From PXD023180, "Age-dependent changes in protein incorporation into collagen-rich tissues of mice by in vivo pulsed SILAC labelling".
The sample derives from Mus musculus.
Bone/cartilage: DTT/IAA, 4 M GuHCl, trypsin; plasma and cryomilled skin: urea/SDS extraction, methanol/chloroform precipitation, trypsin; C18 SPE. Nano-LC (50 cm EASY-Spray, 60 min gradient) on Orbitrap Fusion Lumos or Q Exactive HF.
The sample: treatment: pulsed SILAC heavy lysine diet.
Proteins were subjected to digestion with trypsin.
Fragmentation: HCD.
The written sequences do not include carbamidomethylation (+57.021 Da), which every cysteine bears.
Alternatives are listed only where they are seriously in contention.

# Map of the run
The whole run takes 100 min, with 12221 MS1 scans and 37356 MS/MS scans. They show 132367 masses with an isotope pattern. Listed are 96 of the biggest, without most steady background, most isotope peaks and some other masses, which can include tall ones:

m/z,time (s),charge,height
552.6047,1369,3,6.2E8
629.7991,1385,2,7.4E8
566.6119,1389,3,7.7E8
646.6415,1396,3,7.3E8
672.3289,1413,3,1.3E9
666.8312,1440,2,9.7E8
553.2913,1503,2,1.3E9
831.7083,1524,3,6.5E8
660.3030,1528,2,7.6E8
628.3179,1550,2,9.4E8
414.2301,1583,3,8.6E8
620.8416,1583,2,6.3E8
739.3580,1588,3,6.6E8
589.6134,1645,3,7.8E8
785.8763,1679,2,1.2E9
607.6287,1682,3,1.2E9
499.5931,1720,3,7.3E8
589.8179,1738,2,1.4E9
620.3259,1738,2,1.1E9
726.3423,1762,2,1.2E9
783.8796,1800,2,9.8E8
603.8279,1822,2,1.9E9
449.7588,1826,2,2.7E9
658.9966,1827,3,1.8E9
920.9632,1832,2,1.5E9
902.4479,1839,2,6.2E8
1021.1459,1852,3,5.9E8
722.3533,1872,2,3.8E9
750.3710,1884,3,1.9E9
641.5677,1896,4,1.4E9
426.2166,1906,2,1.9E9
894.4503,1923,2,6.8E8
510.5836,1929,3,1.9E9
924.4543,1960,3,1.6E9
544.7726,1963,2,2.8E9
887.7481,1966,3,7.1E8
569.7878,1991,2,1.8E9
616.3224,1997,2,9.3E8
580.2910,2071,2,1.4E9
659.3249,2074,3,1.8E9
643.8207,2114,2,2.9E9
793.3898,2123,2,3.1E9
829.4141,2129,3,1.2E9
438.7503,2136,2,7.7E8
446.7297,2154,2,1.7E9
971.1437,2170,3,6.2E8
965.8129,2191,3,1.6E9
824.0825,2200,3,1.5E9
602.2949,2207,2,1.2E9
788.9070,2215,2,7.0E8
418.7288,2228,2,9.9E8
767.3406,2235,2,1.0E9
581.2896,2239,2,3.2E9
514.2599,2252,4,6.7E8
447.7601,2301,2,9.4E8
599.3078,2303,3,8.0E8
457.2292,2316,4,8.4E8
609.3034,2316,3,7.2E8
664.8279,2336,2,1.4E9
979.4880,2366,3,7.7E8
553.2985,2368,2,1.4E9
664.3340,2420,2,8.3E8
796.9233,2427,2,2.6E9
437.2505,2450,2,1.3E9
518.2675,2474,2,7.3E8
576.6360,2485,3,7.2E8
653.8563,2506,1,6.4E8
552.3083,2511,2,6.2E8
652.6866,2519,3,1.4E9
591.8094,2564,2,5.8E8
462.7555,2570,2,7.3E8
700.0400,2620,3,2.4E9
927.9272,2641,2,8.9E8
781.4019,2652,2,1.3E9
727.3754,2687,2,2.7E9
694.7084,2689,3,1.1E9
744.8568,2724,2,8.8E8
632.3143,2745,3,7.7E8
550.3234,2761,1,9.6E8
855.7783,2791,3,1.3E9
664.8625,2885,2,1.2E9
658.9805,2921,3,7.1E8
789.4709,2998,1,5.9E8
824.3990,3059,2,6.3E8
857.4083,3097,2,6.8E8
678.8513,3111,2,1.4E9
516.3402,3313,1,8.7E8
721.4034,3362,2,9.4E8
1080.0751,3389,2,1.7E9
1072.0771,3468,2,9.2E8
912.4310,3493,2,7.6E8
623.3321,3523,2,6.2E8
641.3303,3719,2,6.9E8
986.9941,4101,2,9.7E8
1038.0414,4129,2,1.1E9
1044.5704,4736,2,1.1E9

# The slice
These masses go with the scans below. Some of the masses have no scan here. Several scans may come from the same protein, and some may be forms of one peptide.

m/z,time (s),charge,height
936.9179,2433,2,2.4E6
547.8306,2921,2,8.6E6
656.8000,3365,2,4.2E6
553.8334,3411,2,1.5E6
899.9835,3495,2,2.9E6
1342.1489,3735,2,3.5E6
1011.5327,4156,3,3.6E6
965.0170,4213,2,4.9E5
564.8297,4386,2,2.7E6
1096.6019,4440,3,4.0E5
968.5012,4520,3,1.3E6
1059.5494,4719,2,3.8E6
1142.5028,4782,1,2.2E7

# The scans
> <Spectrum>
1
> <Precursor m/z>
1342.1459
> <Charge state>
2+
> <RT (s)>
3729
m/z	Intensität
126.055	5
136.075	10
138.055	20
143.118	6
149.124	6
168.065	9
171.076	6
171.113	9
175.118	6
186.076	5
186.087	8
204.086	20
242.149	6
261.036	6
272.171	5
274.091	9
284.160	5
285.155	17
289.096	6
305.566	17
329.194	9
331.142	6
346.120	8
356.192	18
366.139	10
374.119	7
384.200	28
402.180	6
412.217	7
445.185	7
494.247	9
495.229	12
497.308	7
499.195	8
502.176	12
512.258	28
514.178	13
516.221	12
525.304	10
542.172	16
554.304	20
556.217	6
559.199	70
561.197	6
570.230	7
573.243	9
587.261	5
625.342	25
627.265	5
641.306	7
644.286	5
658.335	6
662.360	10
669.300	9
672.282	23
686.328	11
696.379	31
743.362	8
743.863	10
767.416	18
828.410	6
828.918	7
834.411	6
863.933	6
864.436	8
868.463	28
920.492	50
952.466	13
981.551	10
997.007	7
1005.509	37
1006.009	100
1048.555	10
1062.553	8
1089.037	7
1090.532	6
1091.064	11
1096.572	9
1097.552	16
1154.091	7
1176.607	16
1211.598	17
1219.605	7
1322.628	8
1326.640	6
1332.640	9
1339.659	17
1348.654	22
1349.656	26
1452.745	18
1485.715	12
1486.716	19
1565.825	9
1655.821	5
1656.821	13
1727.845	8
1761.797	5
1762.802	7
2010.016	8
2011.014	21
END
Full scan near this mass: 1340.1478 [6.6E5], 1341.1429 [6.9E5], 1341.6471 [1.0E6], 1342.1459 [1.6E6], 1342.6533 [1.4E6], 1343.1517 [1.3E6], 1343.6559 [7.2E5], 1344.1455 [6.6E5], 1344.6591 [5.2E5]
ID: AVNACGINCSALLQDDITAAIQCAK[Label:13C(6)]
Confidence: 99%
From: Lysozyme C-2 (Lyz2, P08905)
Matched peaks:
| m/z | ion |
|---|---|
| 384.200 | y3 |
| 512.258 | y4 |
| 625.342 | y5 |
| 696.379 | y6 |
| 767.416 | y7 |
| 868.463 | y8 |
| 981.551 | y9 |
| 1096.572 | y10 |
| 1211.598 | y11 |
| 1339.659 | y12 |
| 1452.745 | y13 |
| 1565.825 | y14 |
| 171.113 | b2 |
| 285.155 | b3 |
| 356.192 | b4 |
| 516.221 | b5 |
| 573.243 | b6 |
| 686.328 | b7 |
| 494.247 | y4-H2O |
| 495.229 | y4-NH3 |
| 1322.628 | y12-NH3 |
| 499.195 | b5-NH3 |
| 556.217 | b6-NH3 |
| 669.300 | b7-NH3 |
| 143.118 | a2 |
| 658.335 | a7 |
| 289.096 | ACG internal |
| 331.142 | CGI internal |
| 346.120 | NAC internal |
| 402.180 | IQC internal |
| 445.185 | VNAC internal |

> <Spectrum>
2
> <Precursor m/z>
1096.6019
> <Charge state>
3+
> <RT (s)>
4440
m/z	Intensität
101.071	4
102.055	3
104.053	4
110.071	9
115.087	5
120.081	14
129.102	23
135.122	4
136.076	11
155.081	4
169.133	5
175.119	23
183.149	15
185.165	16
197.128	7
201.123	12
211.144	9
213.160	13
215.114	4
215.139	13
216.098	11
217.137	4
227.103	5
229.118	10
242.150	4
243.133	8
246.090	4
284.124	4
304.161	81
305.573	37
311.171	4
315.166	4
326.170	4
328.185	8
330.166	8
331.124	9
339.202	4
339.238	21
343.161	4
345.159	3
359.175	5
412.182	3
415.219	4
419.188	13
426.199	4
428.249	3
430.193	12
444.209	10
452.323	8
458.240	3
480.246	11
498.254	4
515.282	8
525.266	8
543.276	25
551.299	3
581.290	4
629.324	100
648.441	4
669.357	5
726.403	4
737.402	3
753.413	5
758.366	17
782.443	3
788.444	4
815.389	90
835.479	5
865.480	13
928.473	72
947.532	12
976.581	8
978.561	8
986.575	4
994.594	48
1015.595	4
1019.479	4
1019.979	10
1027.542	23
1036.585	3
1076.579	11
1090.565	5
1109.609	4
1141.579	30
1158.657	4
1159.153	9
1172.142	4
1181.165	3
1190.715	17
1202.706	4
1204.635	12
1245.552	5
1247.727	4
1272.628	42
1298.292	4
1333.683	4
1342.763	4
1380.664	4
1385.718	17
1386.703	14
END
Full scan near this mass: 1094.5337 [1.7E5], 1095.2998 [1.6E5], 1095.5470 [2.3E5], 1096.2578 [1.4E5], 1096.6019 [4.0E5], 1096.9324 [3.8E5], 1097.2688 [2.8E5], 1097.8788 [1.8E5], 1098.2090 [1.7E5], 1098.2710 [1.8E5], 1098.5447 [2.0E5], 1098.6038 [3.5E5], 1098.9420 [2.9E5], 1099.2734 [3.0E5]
ID: VLDSGAPIKIPVGPETLGRIMNVIGEPIDER at M+2
Confidence: 99%
From: ATP synthase F(1) complex catalytic subunit beta, mitochondrial (Atp5f1b, P56480)
Matched peaks:
| m/z | ion |
|---|---|
| 175.119 | y1 |
| 304.161 | y2 |
| 419.188 | y3 |
| 629.324 | y5 |
| 315.166 | y5^2 |
| 758.366 | y6 |
| 815.389 | y7 |
| 928.473 | y8 |
| 1027.542 | y9 |
| 1141.579 | y10 |
| 1272.628 | y11 |
| 1385.718 | y12 |
| 213.160 | b2 |
| 328.185 | b3 |
| 415.219 | b4 |
| 543.276 | b6 |
| 753.413 | b8 |
| 994.594 | b10 |
| 1190.715 | b12 |
| 1247.727 | b13 |
| 525.266 | b6-H2O |
| 976.581 | b10-H2O |
| 835.479 | b17-H2O^2 |
| 185.165 | a2 |
| 515.282 | a6 |
| 155.081 | GP internal |
| 169.133 | PV-CO internal |
| 183.149 | PI-CO internal |
| 197.128 | PV internal |
| 201.123 | LD-CO internal |
| 211.144 | PI internal |
| 215.139 | TL internal |
| 216.098 | SGA internal |
| 227.103 | PE internal |
| 229.118 | LD internal |
| 246.090 | MN internal |
| 284.124 | GPE internal |
| 326.170 | PID internal |
| 331.124 | DSGA internal |
| 339.202 | GAPI internal |
| 339.238 | PIK internal |
| 345.159 | MNV internal |
| 359.175 | IMN internal |
| 452.323 | PIKI internal |
| 458.240 | IMNV internal |
| 480.246 | PVGPE internal |
| 498.254 | PETLG internal |
| 581.290 | PVGPET internal |
| 648.441 | PIKIPV internal |
| 102.055 | imm. E |
| 104.053 | imm. M |

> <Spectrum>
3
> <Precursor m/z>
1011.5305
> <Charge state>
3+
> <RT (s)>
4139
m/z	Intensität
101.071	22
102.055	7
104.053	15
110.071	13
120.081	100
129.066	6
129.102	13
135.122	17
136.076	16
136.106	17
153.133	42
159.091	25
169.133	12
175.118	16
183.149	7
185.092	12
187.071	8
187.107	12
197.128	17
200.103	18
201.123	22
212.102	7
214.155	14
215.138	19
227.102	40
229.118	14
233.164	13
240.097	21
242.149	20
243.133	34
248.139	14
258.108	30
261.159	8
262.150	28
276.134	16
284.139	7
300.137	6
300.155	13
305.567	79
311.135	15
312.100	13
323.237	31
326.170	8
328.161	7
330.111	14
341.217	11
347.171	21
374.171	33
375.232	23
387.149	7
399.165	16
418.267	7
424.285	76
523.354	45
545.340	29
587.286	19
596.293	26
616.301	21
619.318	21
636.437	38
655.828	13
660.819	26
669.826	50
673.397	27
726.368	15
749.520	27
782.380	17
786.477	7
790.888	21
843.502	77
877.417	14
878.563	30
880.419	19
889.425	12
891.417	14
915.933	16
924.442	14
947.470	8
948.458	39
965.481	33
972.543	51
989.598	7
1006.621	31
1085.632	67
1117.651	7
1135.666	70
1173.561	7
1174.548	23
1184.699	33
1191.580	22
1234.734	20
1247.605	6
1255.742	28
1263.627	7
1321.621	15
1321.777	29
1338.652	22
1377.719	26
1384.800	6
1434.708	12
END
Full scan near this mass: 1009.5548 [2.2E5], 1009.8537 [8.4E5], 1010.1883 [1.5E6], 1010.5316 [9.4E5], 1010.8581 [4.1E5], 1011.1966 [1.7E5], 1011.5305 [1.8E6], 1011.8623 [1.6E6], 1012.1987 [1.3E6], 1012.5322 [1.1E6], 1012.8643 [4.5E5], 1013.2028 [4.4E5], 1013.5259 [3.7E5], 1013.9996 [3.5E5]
ID: QFAPIHAEAPEFIEMSVEQEILVTGIK[Label:13C(6)]
Confidence: 99%
From: ATP synthase F(1) complex catalytic subunit beta, mitochondrial (Atp5f1b, P56480)
Matched peaks:
| m/z | ion |
|---|---|
| 153.133 | y1 |
| 323.237 | y3 |
| 424.285 | y4 |
| 523.354 | y5 |
| 636.437 | y6 |
| 749.520 | y7 |
| 878.563 | y8 |
| 1006.621 | y9 |
| 1135.666 | y10 |
| 1234.734 | y11 |
| 276.134 | b2 |
| 347.171 | b3 |
| 965.481 | b9 |
| 1191.580 | b11 |
| 596.293 | b11^2 |
| 1338.652 | b12 |
| 669.826 | b12^2 |
| 726.368 | b13^2 |
| 790.888 | b14^2 |
| 135.122 | y1-H2O |
| 136.106 | y1-NH3 |
| 989.598 | y9-NH3 |
| 1117.651 | y10-H2O |
| 877.417 | b8-NH3 |
| 947.470 | b9-H2O |
| 948.458 | b9-NH3 |
| 1173.561 | b11-H2O |
| 1174.548 | b11-NH3 |
| 587.286 | b11-H2O^2 |
| 1321.621 | b12-NH3 |
| 660.819 | b12-H2O^2 |
| 1434.708 | b13-NH3 |
| 782.380 | b14-NH3^2 |
| 891.417 | b16-NH3^2 |
| 101.071 | a1 |
| 248.139 | a2 |
| 187.107 | SV internal |
| 201.123 | VT internal |
| 215.138 | IE-CO internal |
| 227.102 | PE internal |
| 229.118 | VE internal |
| 233.164 | FI-CO internal |
| 240.097 | EQ-H2O internal |
| 243.133 | IE internal |
| 258.108 | EQ internal |
| 261.159 | FI internal |
| 374.171 | PEF internal |
| 387.149 | EQE internal |
| 619.318 | PIHAEA internal |
| 102.055 | imm. E |
| 104.053 | imm. M |
| 110.071 | imm. H |
| 120.081 | imm. F |

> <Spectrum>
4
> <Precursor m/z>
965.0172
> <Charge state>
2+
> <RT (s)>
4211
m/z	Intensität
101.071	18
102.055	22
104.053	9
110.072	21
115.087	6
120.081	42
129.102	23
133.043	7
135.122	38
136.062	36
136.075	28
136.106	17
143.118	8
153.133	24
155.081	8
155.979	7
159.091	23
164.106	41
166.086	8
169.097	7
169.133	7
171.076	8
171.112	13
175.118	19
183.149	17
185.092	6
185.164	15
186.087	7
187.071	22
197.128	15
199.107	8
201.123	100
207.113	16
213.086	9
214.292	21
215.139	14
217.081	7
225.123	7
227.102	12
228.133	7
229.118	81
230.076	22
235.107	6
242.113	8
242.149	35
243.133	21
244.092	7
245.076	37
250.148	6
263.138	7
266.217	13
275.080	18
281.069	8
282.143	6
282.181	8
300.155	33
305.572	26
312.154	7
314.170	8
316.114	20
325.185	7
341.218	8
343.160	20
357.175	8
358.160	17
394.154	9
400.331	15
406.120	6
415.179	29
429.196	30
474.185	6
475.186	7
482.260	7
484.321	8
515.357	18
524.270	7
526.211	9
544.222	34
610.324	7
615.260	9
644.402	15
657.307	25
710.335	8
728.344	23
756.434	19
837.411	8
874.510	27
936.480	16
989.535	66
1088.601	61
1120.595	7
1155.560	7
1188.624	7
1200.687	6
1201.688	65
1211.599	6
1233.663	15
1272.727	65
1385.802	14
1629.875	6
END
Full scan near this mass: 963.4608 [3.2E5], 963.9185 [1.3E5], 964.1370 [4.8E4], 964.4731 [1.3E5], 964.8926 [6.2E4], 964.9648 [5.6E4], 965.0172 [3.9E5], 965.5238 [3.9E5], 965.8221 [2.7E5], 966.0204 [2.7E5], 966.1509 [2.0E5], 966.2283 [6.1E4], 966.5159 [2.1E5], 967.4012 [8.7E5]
ID: DLADELALVDVMEDK[Label:13C(6)]LK[Label:13C(6)]
Confidence: 99%
From: L-lactate dehydrogenase A chain (Ldha, P06151)
Matched peaks:
| m/z | ion |
|---|---|
| 153.133 | y1 |
| 266.217 | y2 |
| 400.331 | y3 |
| 515.357 | y4 |
| 644.402 | y5 |
| 874.510 | y7 |
| 989.535 | y8 |
| 1088.601 | y9 |
| 1201.688 | y10 |
| 1272.727 | y11 |
| 1385.802 | y12 |
| 1629.875 | y14 |
| 229.118 | b2 |
| 300.155 | b3 |
| 415.179 | b4 |
| 544.222 | b5 |
| 657.307 | b6 |
| 728.344 | b7 |
| 135.122 | y1-H2O |
| 136.106 | y1-NH3 |
| 282.143 | b3-H2O |
| 526.211 | b5-H2O |
| 710.335 | b7-H2O |
| 201.123 | a2 |
| 187.071 | AD internal |
| 215.139 | EL-CO internal |
| 217.081 | DE-CO internal |
| 225.123 | EL-H2O internal |
| 243.133 | EL internal |
| 245.076 | DE internal |
| 250.148 | DK[Label:13C(6)] internal |
| 314.170 | ELA internal |
| 316.114 | ADE internal |
| 358.160 | DEL internal |
| 429.196 | LADE internal |
| 475.186 | DVME internal |
| 102.055 | imm. E |
| 104.053 | imm. M |

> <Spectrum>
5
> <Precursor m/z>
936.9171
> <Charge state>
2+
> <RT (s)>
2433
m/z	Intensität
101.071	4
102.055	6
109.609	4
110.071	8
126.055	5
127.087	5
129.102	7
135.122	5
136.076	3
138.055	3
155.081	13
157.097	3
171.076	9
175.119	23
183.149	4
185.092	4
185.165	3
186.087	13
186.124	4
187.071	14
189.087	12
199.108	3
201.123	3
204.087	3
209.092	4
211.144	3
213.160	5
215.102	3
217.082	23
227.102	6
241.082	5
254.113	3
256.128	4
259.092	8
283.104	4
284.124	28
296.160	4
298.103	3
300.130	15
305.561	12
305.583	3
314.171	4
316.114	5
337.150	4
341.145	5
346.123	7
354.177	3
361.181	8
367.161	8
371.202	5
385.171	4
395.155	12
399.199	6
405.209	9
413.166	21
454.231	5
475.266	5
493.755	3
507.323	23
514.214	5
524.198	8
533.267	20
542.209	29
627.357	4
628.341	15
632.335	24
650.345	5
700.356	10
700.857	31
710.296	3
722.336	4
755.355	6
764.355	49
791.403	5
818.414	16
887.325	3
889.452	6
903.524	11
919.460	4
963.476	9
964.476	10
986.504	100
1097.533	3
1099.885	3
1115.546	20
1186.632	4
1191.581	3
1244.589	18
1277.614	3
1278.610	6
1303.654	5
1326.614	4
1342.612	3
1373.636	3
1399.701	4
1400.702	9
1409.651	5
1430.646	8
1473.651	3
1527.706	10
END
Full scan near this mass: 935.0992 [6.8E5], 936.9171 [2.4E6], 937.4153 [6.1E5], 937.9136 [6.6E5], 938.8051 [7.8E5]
ID: SEEPGEEEPAWVQTER
Confidence: 99%
From: Reticulocalbin-3 (Rcn3, Q8BH97)
Matched peaks:
| m/z | ion |
|---|---|
| 175.119 | y1 |
| 405.209 | y3 |
| 533.267 | y4 |
| 632.335 | y5 |
| 818.414 | y6 |
| 889.452 | y7 |
| 986.504 | y8 |
| 493.755 | y8^2 |
| 1115.546 | y9 |
| 1244.589 | y10 |
| 1373.636 | y11 |
| 1430.646 | y12 |
| 1527.706 | y13 |
| 764.355 | y13^2 |
| 217.082 | b2 |
| 346.123 | b3 |
| 887.325 | b8 |
| 1097.533 | y9-H2O |
| 755.355 | y13-H2O^2 |
| 189.087 | a2 |
| 284.124 | EPG internal |
| 298.103 | GEE-H2O internal |
| 316.114 | GEE internal |
| 413.166 | EEPG internal |
| 542.209 | PGEEE internal |
| 101.071 | imm. Q |
| 102.055 | imm. E |

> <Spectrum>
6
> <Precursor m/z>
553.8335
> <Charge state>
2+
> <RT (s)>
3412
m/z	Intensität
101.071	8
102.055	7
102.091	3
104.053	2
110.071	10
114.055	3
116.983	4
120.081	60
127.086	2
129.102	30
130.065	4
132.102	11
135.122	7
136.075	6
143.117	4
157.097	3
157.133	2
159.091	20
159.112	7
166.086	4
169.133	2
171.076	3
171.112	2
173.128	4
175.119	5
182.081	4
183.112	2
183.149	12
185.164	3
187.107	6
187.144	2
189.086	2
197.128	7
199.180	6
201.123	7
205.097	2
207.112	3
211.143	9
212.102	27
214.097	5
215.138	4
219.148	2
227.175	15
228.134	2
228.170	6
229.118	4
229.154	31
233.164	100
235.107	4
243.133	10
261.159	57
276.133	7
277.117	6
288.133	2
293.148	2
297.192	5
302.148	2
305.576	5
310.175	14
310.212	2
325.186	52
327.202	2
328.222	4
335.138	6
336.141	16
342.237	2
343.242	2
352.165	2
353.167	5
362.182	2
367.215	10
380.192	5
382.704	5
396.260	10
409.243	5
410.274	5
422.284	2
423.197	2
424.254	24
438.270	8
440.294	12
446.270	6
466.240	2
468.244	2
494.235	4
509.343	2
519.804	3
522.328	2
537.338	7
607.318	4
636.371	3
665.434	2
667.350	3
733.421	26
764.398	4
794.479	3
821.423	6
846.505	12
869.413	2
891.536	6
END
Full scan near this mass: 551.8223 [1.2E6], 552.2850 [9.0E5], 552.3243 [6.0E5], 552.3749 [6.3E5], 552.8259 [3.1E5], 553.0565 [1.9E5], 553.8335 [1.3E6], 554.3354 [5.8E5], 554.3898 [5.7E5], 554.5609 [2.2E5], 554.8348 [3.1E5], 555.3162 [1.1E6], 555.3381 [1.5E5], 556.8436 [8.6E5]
ID: FIIPNIVKY
Confidence: 99%
From: L-lactate dehydrogenase A chain (Ldha, P06151)
Matched peaks:
| m/z | ion |
|---|---|
| 182.081 | y1 |
| 310.175 | y2 |
| 409.243 | y3 |
| 522.328 | y4 |
| 636.371 | y5 |
| 733.421 | y6 |
| 367.215 | y6^2 |
| 846.505 | y7 |
| 261.159 | b2 |
| 293.148 | y2-NH3 |
| 233.164 | a2 |
| 325.186 | IPN internal |
| 327.202 | NIV internal |
| 424.254 | PNIV internal |
| 438.270 | IIPN internal |
| 120.081 | imm. F |
| 136.075 | imm. Y |

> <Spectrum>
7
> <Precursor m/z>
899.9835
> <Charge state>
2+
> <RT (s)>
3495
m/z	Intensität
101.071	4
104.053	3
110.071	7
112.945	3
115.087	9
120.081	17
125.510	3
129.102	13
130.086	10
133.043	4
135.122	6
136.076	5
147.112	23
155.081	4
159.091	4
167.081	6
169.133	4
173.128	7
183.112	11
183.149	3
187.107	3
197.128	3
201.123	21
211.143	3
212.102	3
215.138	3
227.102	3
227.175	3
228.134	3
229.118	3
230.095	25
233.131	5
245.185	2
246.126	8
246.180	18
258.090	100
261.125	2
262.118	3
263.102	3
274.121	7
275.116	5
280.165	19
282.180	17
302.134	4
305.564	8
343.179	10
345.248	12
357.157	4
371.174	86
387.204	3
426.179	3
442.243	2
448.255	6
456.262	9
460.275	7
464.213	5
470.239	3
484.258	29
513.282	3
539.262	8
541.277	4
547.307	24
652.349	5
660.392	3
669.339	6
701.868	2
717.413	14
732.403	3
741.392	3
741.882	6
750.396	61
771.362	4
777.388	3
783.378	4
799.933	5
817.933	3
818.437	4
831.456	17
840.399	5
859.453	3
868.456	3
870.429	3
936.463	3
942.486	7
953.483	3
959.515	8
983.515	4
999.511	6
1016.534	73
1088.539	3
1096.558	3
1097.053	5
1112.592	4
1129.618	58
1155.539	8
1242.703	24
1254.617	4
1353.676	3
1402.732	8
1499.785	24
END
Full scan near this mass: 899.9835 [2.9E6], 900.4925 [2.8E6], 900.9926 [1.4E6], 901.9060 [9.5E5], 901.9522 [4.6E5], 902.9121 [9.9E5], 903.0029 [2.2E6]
ID: LSVPCILGQNGISDVVK
Confidence: 90%
From: L-lactate dehydrogenase A chain (Ldha, P06151)
Matched peaks:
| m/z | ion |
|---|---|
| 147.112 | y1 |
| 246.180 | y2 |
| 345.248 | y3 |
| 460.275 | y4 |
| 547.307 | y5 |
| 660.392 | y6 |
| 717.413 | y7 |
| 831.456 | y8 |
| 959.515 | y9 |
| 1016.534 | y10 |
| 1129.618 | y11 |
| 1242.703 | y12 |
| 1402.732 | y13 |
| 701.868 | y13^2 |
| 1499.785 | y14 |
| 750.396 | y14^2 |
| 799.933 | y15^2 |
| 201.123 | b2 |
| 129.102 | y1-H2O |
| 130.086 | y1-NH3 |
| 942.486 | y9-NH3 |
| 999.511 | y10-NH3 |
| 1112.592 | y11-NH3 |
| 741.392 | y14-H2O^2 |
| 741.882 | y14-NH3^2 |
| 183.112 | b2-H2O |
| 282.180 | b3-H2O |
| 539.262 | b5-H2O |
| 652.349 | b6-H2O |
| 173.128 | a2 |
| 169.133 | VP-CO internal |
| 187.107 | SV internal |
| 197.128 | VP internal |
| 227.175 | IL internal |
| 230.095 | PC-CO internal |
| 246.126 | CI-CO internal |
| 258.090 | PC internal |
| 274.121 | CI internal |
| 302.134 | SDV internal |
| 357.157 | VPC internal |
| 371.174 | PCI internal |
| 387.204 | CIL internal |
| 470.239 | VPCI internal |
| 484.258 | PCIL internal |
| 541.277 | PCILG internal |
| 669.339 | PCILGQ internal |
| 101.071 | imm. Q |
| 133.043 | imm. C(cam) |

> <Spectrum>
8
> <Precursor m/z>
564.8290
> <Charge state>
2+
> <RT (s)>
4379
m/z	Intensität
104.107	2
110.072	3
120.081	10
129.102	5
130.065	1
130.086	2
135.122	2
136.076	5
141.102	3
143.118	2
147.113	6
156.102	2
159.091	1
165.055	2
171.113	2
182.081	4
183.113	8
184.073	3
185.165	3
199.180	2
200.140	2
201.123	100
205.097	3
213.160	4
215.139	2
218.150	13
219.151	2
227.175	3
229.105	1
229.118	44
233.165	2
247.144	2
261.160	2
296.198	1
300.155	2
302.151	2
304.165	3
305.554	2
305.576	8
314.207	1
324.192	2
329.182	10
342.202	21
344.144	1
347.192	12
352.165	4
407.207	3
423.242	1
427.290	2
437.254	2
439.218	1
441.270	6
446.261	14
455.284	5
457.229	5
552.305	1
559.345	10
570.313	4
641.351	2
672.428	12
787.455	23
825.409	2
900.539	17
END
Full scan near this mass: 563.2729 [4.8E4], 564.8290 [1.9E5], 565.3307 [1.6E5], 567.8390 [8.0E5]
ID: DLLDLLVEAK
Confidence: 99%
From: Putative ATP-dependent RNA helicase Pl10 (D1Pas1, P16381) (or a close relative)
Matched peaks:
| m/z | ion |
|---|---|
| 147.113 | y1 |
| 218.150 | y2 |
| 347.192 | y3 |
| 446.261 | y4 |
| 559.345 | y5 |
| 672.428 | y6 |
| 787.455 | y7 |
| 900.539 | y8 |
| 229.118 | b2 |
| 342.202 | b3 |
| 457.229 | b4 |
| 570.313 | b5 |
| 129.102 | y1-H2O |
| 130.086 | y1-NH3 |
| 200.140 | y2-H2O |
| 329.182 | y3-H2O |
| 324.192 | b3-H2O |
| 439.218 | b4-H2O |
| 552.305 | b5-H2O |
| 201.123 | a2 |
| 314.207 | a3 |
| 185.165 | LV-CO internal |
| 199.180 | LL-CO internal |
| 213.160 | LV internal |
| 227.175 | LL internal |
| 300.155 | VEA internal |
| 441.270 | DLLV internal |
| 455.284 | LLDL internal |
| 219.151 | y2 13C |

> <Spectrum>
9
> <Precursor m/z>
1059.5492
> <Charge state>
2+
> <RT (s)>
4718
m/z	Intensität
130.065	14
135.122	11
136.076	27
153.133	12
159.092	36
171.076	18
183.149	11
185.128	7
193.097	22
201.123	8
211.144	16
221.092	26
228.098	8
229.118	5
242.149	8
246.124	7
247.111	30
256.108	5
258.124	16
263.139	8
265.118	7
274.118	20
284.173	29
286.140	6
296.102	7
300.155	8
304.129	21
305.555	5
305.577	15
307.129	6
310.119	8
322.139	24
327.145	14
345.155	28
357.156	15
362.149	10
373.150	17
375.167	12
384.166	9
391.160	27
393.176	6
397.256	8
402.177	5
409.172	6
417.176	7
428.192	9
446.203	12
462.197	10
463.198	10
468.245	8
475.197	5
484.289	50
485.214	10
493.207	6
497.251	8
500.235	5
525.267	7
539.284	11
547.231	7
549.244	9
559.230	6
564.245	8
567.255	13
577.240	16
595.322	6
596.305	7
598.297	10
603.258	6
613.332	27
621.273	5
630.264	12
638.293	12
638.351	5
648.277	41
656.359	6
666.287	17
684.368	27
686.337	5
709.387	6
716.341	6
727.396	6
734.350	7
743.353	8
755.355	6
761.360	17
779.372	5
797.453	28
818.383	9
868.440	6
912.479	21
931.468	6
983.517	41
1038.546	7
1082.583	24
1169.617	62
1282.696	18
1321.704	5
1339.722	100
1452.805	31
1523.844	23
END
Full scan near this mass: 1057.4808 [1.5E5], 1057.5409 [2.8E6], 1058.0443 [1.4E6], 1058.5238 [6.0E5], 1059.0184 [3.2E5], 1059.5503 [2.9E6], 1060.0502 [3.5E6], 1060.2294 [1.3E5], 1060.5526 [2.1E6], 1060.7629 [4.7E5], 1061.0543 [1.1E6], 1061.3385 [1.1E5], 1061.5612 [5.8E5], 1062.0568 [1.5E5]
ID: GYTSWAIGLSVADLAESIMK[Label:13C(6)]
Confidence: 99%
From: L-lactate dehydrogenase A chain (Ldha, P06151)
Matched peaks:
| m/z | ion |
|---|---|
| 153.133 | y1 |
| 284.173 | y2 |
| 397.256 | y3 |
| 484.289 | y4 |
| 613.332 | y5 |
| 684.368 | y6 |
| 797.453 | y7 |
| 912.479 | y8 |
| 983.517 | y9 |
| 1082.583 | y10 |
| 1169.617 | y11 |
| 1282.696 | y12 |
| 1339.722 | y13 |
| 1452.805 | y14 |
| 1523.844 | y15 |
| 221.092 | b2 |
| 322.139 | b3 |
| 409.172 | b4 |
| 666.287 | b6 |
| 779.372 | b7 |
| 135.122 | y1-H2O |
| 595.322 | y5-H2O |
| 596.305 | y5-NH3 |
| 1321.704 | y13-H2O |
| 304.129 | b3-H2O |
| 391.160 | b4-H2O |
| 577.240 | b5-H2O |
| 648.277 | b6-H2O |
| 761.360 | b7-H2O |
| 818.383 | b8-H2O |
| 931.468 | b9-H2O |
| 193.097 | a2 |
| 638.293 | a6 |
| 185.128 | AI internal |
| 201.123 | LS internal |
| 229.118 | DL internal |
| 242.149 | AIG internal |
| 246.124 | SW-CO internal |
| 256.108 | SW-H2O internal |
| 258.124 | WA internal |
| 265.118 | YT internal |
| 274.118 | SW internal |
| 286.140 | VAD internal |
| 300.155 | ADL internal |
| 327.145 | SWA-H2O internal |
| 345.155 | SWA internal |
| 357.156 | TSW-H2O internal |
| 375.167 | TSW internal |
| 446.203 | TSWA internal |
| 136.076 | imm. Y |
| 159.092 | imm. W |

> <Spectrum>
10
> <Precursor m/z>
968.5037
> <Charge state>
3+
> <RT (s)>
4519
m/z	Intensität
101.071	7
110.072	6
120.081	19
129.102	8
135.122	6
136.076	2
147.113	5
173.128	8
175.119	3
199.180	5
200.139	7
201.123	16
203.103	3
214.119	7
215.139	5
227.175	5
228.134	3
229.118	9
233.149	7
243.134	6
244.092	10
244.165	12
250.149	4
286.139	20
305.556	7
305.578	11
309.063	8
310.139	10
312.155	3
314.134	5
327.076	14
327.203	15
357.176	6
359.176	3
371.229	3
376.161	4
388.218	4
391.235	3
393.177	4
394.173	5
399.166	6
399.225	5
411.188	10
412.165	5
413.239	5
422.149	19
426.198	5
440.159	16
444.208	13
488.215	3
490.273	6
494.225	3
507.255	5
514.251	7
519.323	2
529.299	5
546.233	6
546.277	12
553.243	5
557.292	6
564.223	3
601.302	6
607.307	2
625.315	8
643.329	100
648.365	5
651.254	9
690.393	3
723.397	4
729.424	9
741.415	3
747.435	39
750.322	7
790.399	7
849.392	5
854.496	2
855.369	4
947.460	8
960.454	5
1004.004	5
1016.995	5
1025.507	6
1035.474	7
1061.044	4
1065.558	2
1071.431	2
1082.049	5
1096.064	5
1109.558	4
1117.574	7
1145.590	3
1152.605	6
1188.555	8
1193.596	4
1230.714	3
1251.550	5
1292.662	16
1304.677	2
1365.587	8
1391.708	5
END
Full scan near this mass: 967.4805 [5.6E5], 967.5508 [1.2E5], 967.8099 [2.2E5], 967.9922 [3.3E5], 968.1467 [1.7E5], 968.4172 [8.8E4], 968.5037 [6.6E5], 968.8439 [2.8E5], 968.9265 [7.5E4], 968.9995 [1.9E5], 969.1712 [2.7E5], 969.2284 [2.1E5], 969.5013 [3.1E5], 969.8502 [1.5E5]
ID: none found

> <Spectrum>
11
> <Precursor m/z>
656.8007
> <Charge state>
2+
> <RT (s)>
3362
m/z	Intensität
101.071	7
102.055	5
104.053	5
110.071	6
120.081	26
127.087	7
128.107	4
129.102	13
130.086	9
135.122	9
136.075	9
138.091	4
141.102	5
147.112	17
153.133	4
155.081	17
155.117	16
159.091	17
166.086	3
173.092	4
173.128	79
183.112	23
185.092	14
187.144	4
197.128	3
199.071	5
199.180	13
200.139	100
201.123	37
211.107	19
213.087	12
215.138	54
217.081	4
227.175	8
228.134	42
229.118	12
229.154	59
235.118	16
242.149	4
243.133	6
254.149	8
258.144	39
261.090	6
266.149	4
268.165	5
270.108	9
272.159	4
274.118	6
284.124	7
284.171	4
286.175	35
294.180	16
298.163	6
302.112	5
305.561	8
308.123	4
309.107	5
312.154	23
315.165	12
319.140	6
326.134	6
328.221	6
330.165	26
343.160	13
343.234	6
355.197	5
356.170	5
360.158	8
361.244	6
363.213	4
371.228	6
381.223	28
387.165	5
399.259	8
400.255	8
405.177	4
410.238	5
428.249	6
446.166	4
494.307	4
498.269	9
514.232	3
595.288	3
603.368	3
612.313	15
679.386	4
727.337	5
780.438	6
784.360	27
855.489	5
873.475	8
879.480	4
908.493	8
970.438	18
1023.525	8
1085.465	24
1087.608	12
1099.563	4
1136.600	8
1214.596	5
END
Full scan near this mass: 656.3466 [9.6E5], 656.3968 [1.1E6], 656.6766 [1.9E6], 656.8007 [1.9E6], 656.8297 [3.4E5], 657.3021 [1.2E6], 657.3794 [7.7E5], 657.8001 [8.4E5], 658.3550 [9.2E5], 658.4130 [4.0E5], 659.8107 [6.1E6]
ID: NLDWGDNGFFK
Confidence: 99%
From: Cathepsin B (Ctsb, P10605)
Matched peaks:
| m/z | ion |
|---|---|
| 147.112 | y1 |
| 294.180 | y2 |
| 498.269 | y4 |
| 612.313 | y5 |
| 727.337 | y6 |
| 784.360 | y7 |
| 970.438 | y8 |
| 1085.465 | y9 |
| 228.134 | b2 |
| 343.160 | b3 |
| 129.102 | y1-H2O |
| 130.086 | y1-NH3 |
| 595.288 | y5-NH3 |
| 211.107 | b2-NH3 |
| 326.134 | b3-NH3 |
| 200.139 | a2 |
| 315.165 | a3 |
| 319.140 | NGF internal |
| 120.081 | imm. F |
| 159.091 | imm. W |

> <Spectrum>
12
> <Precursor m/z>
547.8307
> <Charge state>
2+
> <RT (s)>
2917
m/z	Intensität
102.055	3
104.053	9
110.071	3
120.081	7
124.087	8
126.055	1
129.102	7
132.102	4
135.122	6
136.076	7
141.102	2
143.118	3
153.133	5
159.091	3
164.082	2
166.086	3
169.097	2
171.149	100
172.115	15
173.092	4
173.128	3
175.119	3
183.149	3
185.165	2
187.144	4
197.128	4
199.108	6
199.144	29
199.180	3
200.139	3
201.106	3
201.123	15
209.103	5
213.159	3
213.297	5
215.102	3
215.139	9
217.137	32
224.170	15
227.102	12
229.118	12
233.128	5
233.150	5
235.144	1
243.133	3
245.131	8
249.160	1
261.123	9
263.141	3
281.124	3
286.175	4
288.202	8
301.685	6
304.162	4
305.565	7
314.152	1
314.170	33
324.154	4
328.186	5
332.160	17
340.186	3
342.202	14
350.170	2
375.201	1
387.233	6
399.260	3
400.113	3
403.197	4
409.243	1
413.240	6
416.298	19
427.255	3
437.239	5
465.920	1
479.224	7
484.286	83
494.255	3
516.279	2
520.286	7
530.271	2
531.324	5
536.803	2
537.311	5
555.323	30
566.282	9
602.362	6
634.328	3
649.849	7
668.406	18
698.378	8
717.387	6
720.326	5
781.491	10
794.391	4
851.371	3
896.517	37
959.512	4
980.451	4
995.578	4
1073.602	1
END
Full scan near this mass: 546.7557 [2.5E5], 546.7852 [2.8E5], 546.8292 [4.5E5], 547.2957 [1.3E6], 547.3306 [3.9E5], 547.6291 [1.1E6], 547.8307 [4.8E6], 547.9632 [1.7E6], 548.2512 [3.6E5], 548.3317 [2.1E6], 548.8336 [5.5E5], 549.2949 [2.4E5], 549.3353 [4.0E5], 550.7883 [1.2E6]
ID: VVDLLAPYAK[Label:13C(6)]
Confidence: 99%
From: ATP synthase F(1) complex catalytic subunit beta, mitochondrial (Atp5f1b, P56480)
Matched peaks:
| m/z | ion |
|---|---|
| 153.133 | y1 |
| 224.170 | y2 |
| 387.233 | y3 |
| 484.286 | y4 |
| 555.323 | y5 |
| 668.406 | y6 |
| 781.491 | y7 |
| 896.517 | y8 |
| 995.578 | y9 |
| 199.144 | b2 |
| 314.170 | b3 |
| 427.255 | b4 |
| 135.122 | y1-H2O |
| 409.243 | b4-H2O |
| 171.149 | a2 |
| 286.175 | a3 |
| 399.260 | a4 |
| 141.102 | AP-CO internal |
| 169.097 | AP internal |
| 201.123 | DL-CO internal |
| 215.102 | VD internal |
| 229.118 | DL internal |
| 233.128 | PY-CO internal |
| 261.123 | PY internal |
| 328.186 | VDL internal |
| 332.160 | APY internal |
| 342.202 | DLL internal |
| 403.197 | APYA internal |
| 413.240 | DLLA internal |
| 136.076 | imm. Y |

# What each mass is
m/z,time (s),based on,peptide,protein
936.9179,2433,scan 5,SEEPGEEEPAWVQTER,Rcn3
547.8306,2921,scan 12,VVDLLAPYAK[Label:13C(6)],Atp5f1b
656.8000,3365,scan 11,NLDWGDNGFFK,Ctsb
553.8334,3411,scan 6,FIIPNIVKY,Ldha
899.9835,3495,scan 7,LSVPCILGQNGISDVVK,Ldha
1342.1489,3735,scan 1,AVNACGINCSALLQDDITAAIQCAK[Label:13C(6)],Lyz2
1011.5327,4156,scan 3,QFAPIHAEAPEFIEMSVEQEILVTGIK[Label:13C(6)],Atp5f1b
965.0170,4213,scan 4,DLADELALVDVMEDK[Label:13C(6)]LK[Label:13C(6)],Ldha
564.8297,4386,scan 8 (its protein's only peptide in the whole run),DLLDLLVEAK,D1Pas1 (or a close relative) (rests on one peptide)
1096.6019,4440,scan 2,VLDSGAPIKIPVGPETLGRIMNVIGEPIDER at M+2,Atp5f1b
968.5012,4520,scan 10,unknown,-
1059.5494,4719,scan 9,GYTSWAIGLSVADLAESIMK[Label:13C(6)],Ldha
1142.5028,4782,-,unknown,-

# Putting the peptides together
- Scans 2, 3 and 12: 3 peptides of ATP synthase F(1) complex catalytic subunit beta, mitochondrial (Atp5f1b, P56480). These scans cover residues 125-155 and 162-198 of its 529 residues.
- Scans 4, 6, 7 and 9: 4 peptides of L-lactate dehydrogenase A chain (Ldha, P06151). These scans cover residues 43-59, 119-127, 246-265 and 289-305 of its 332 residues.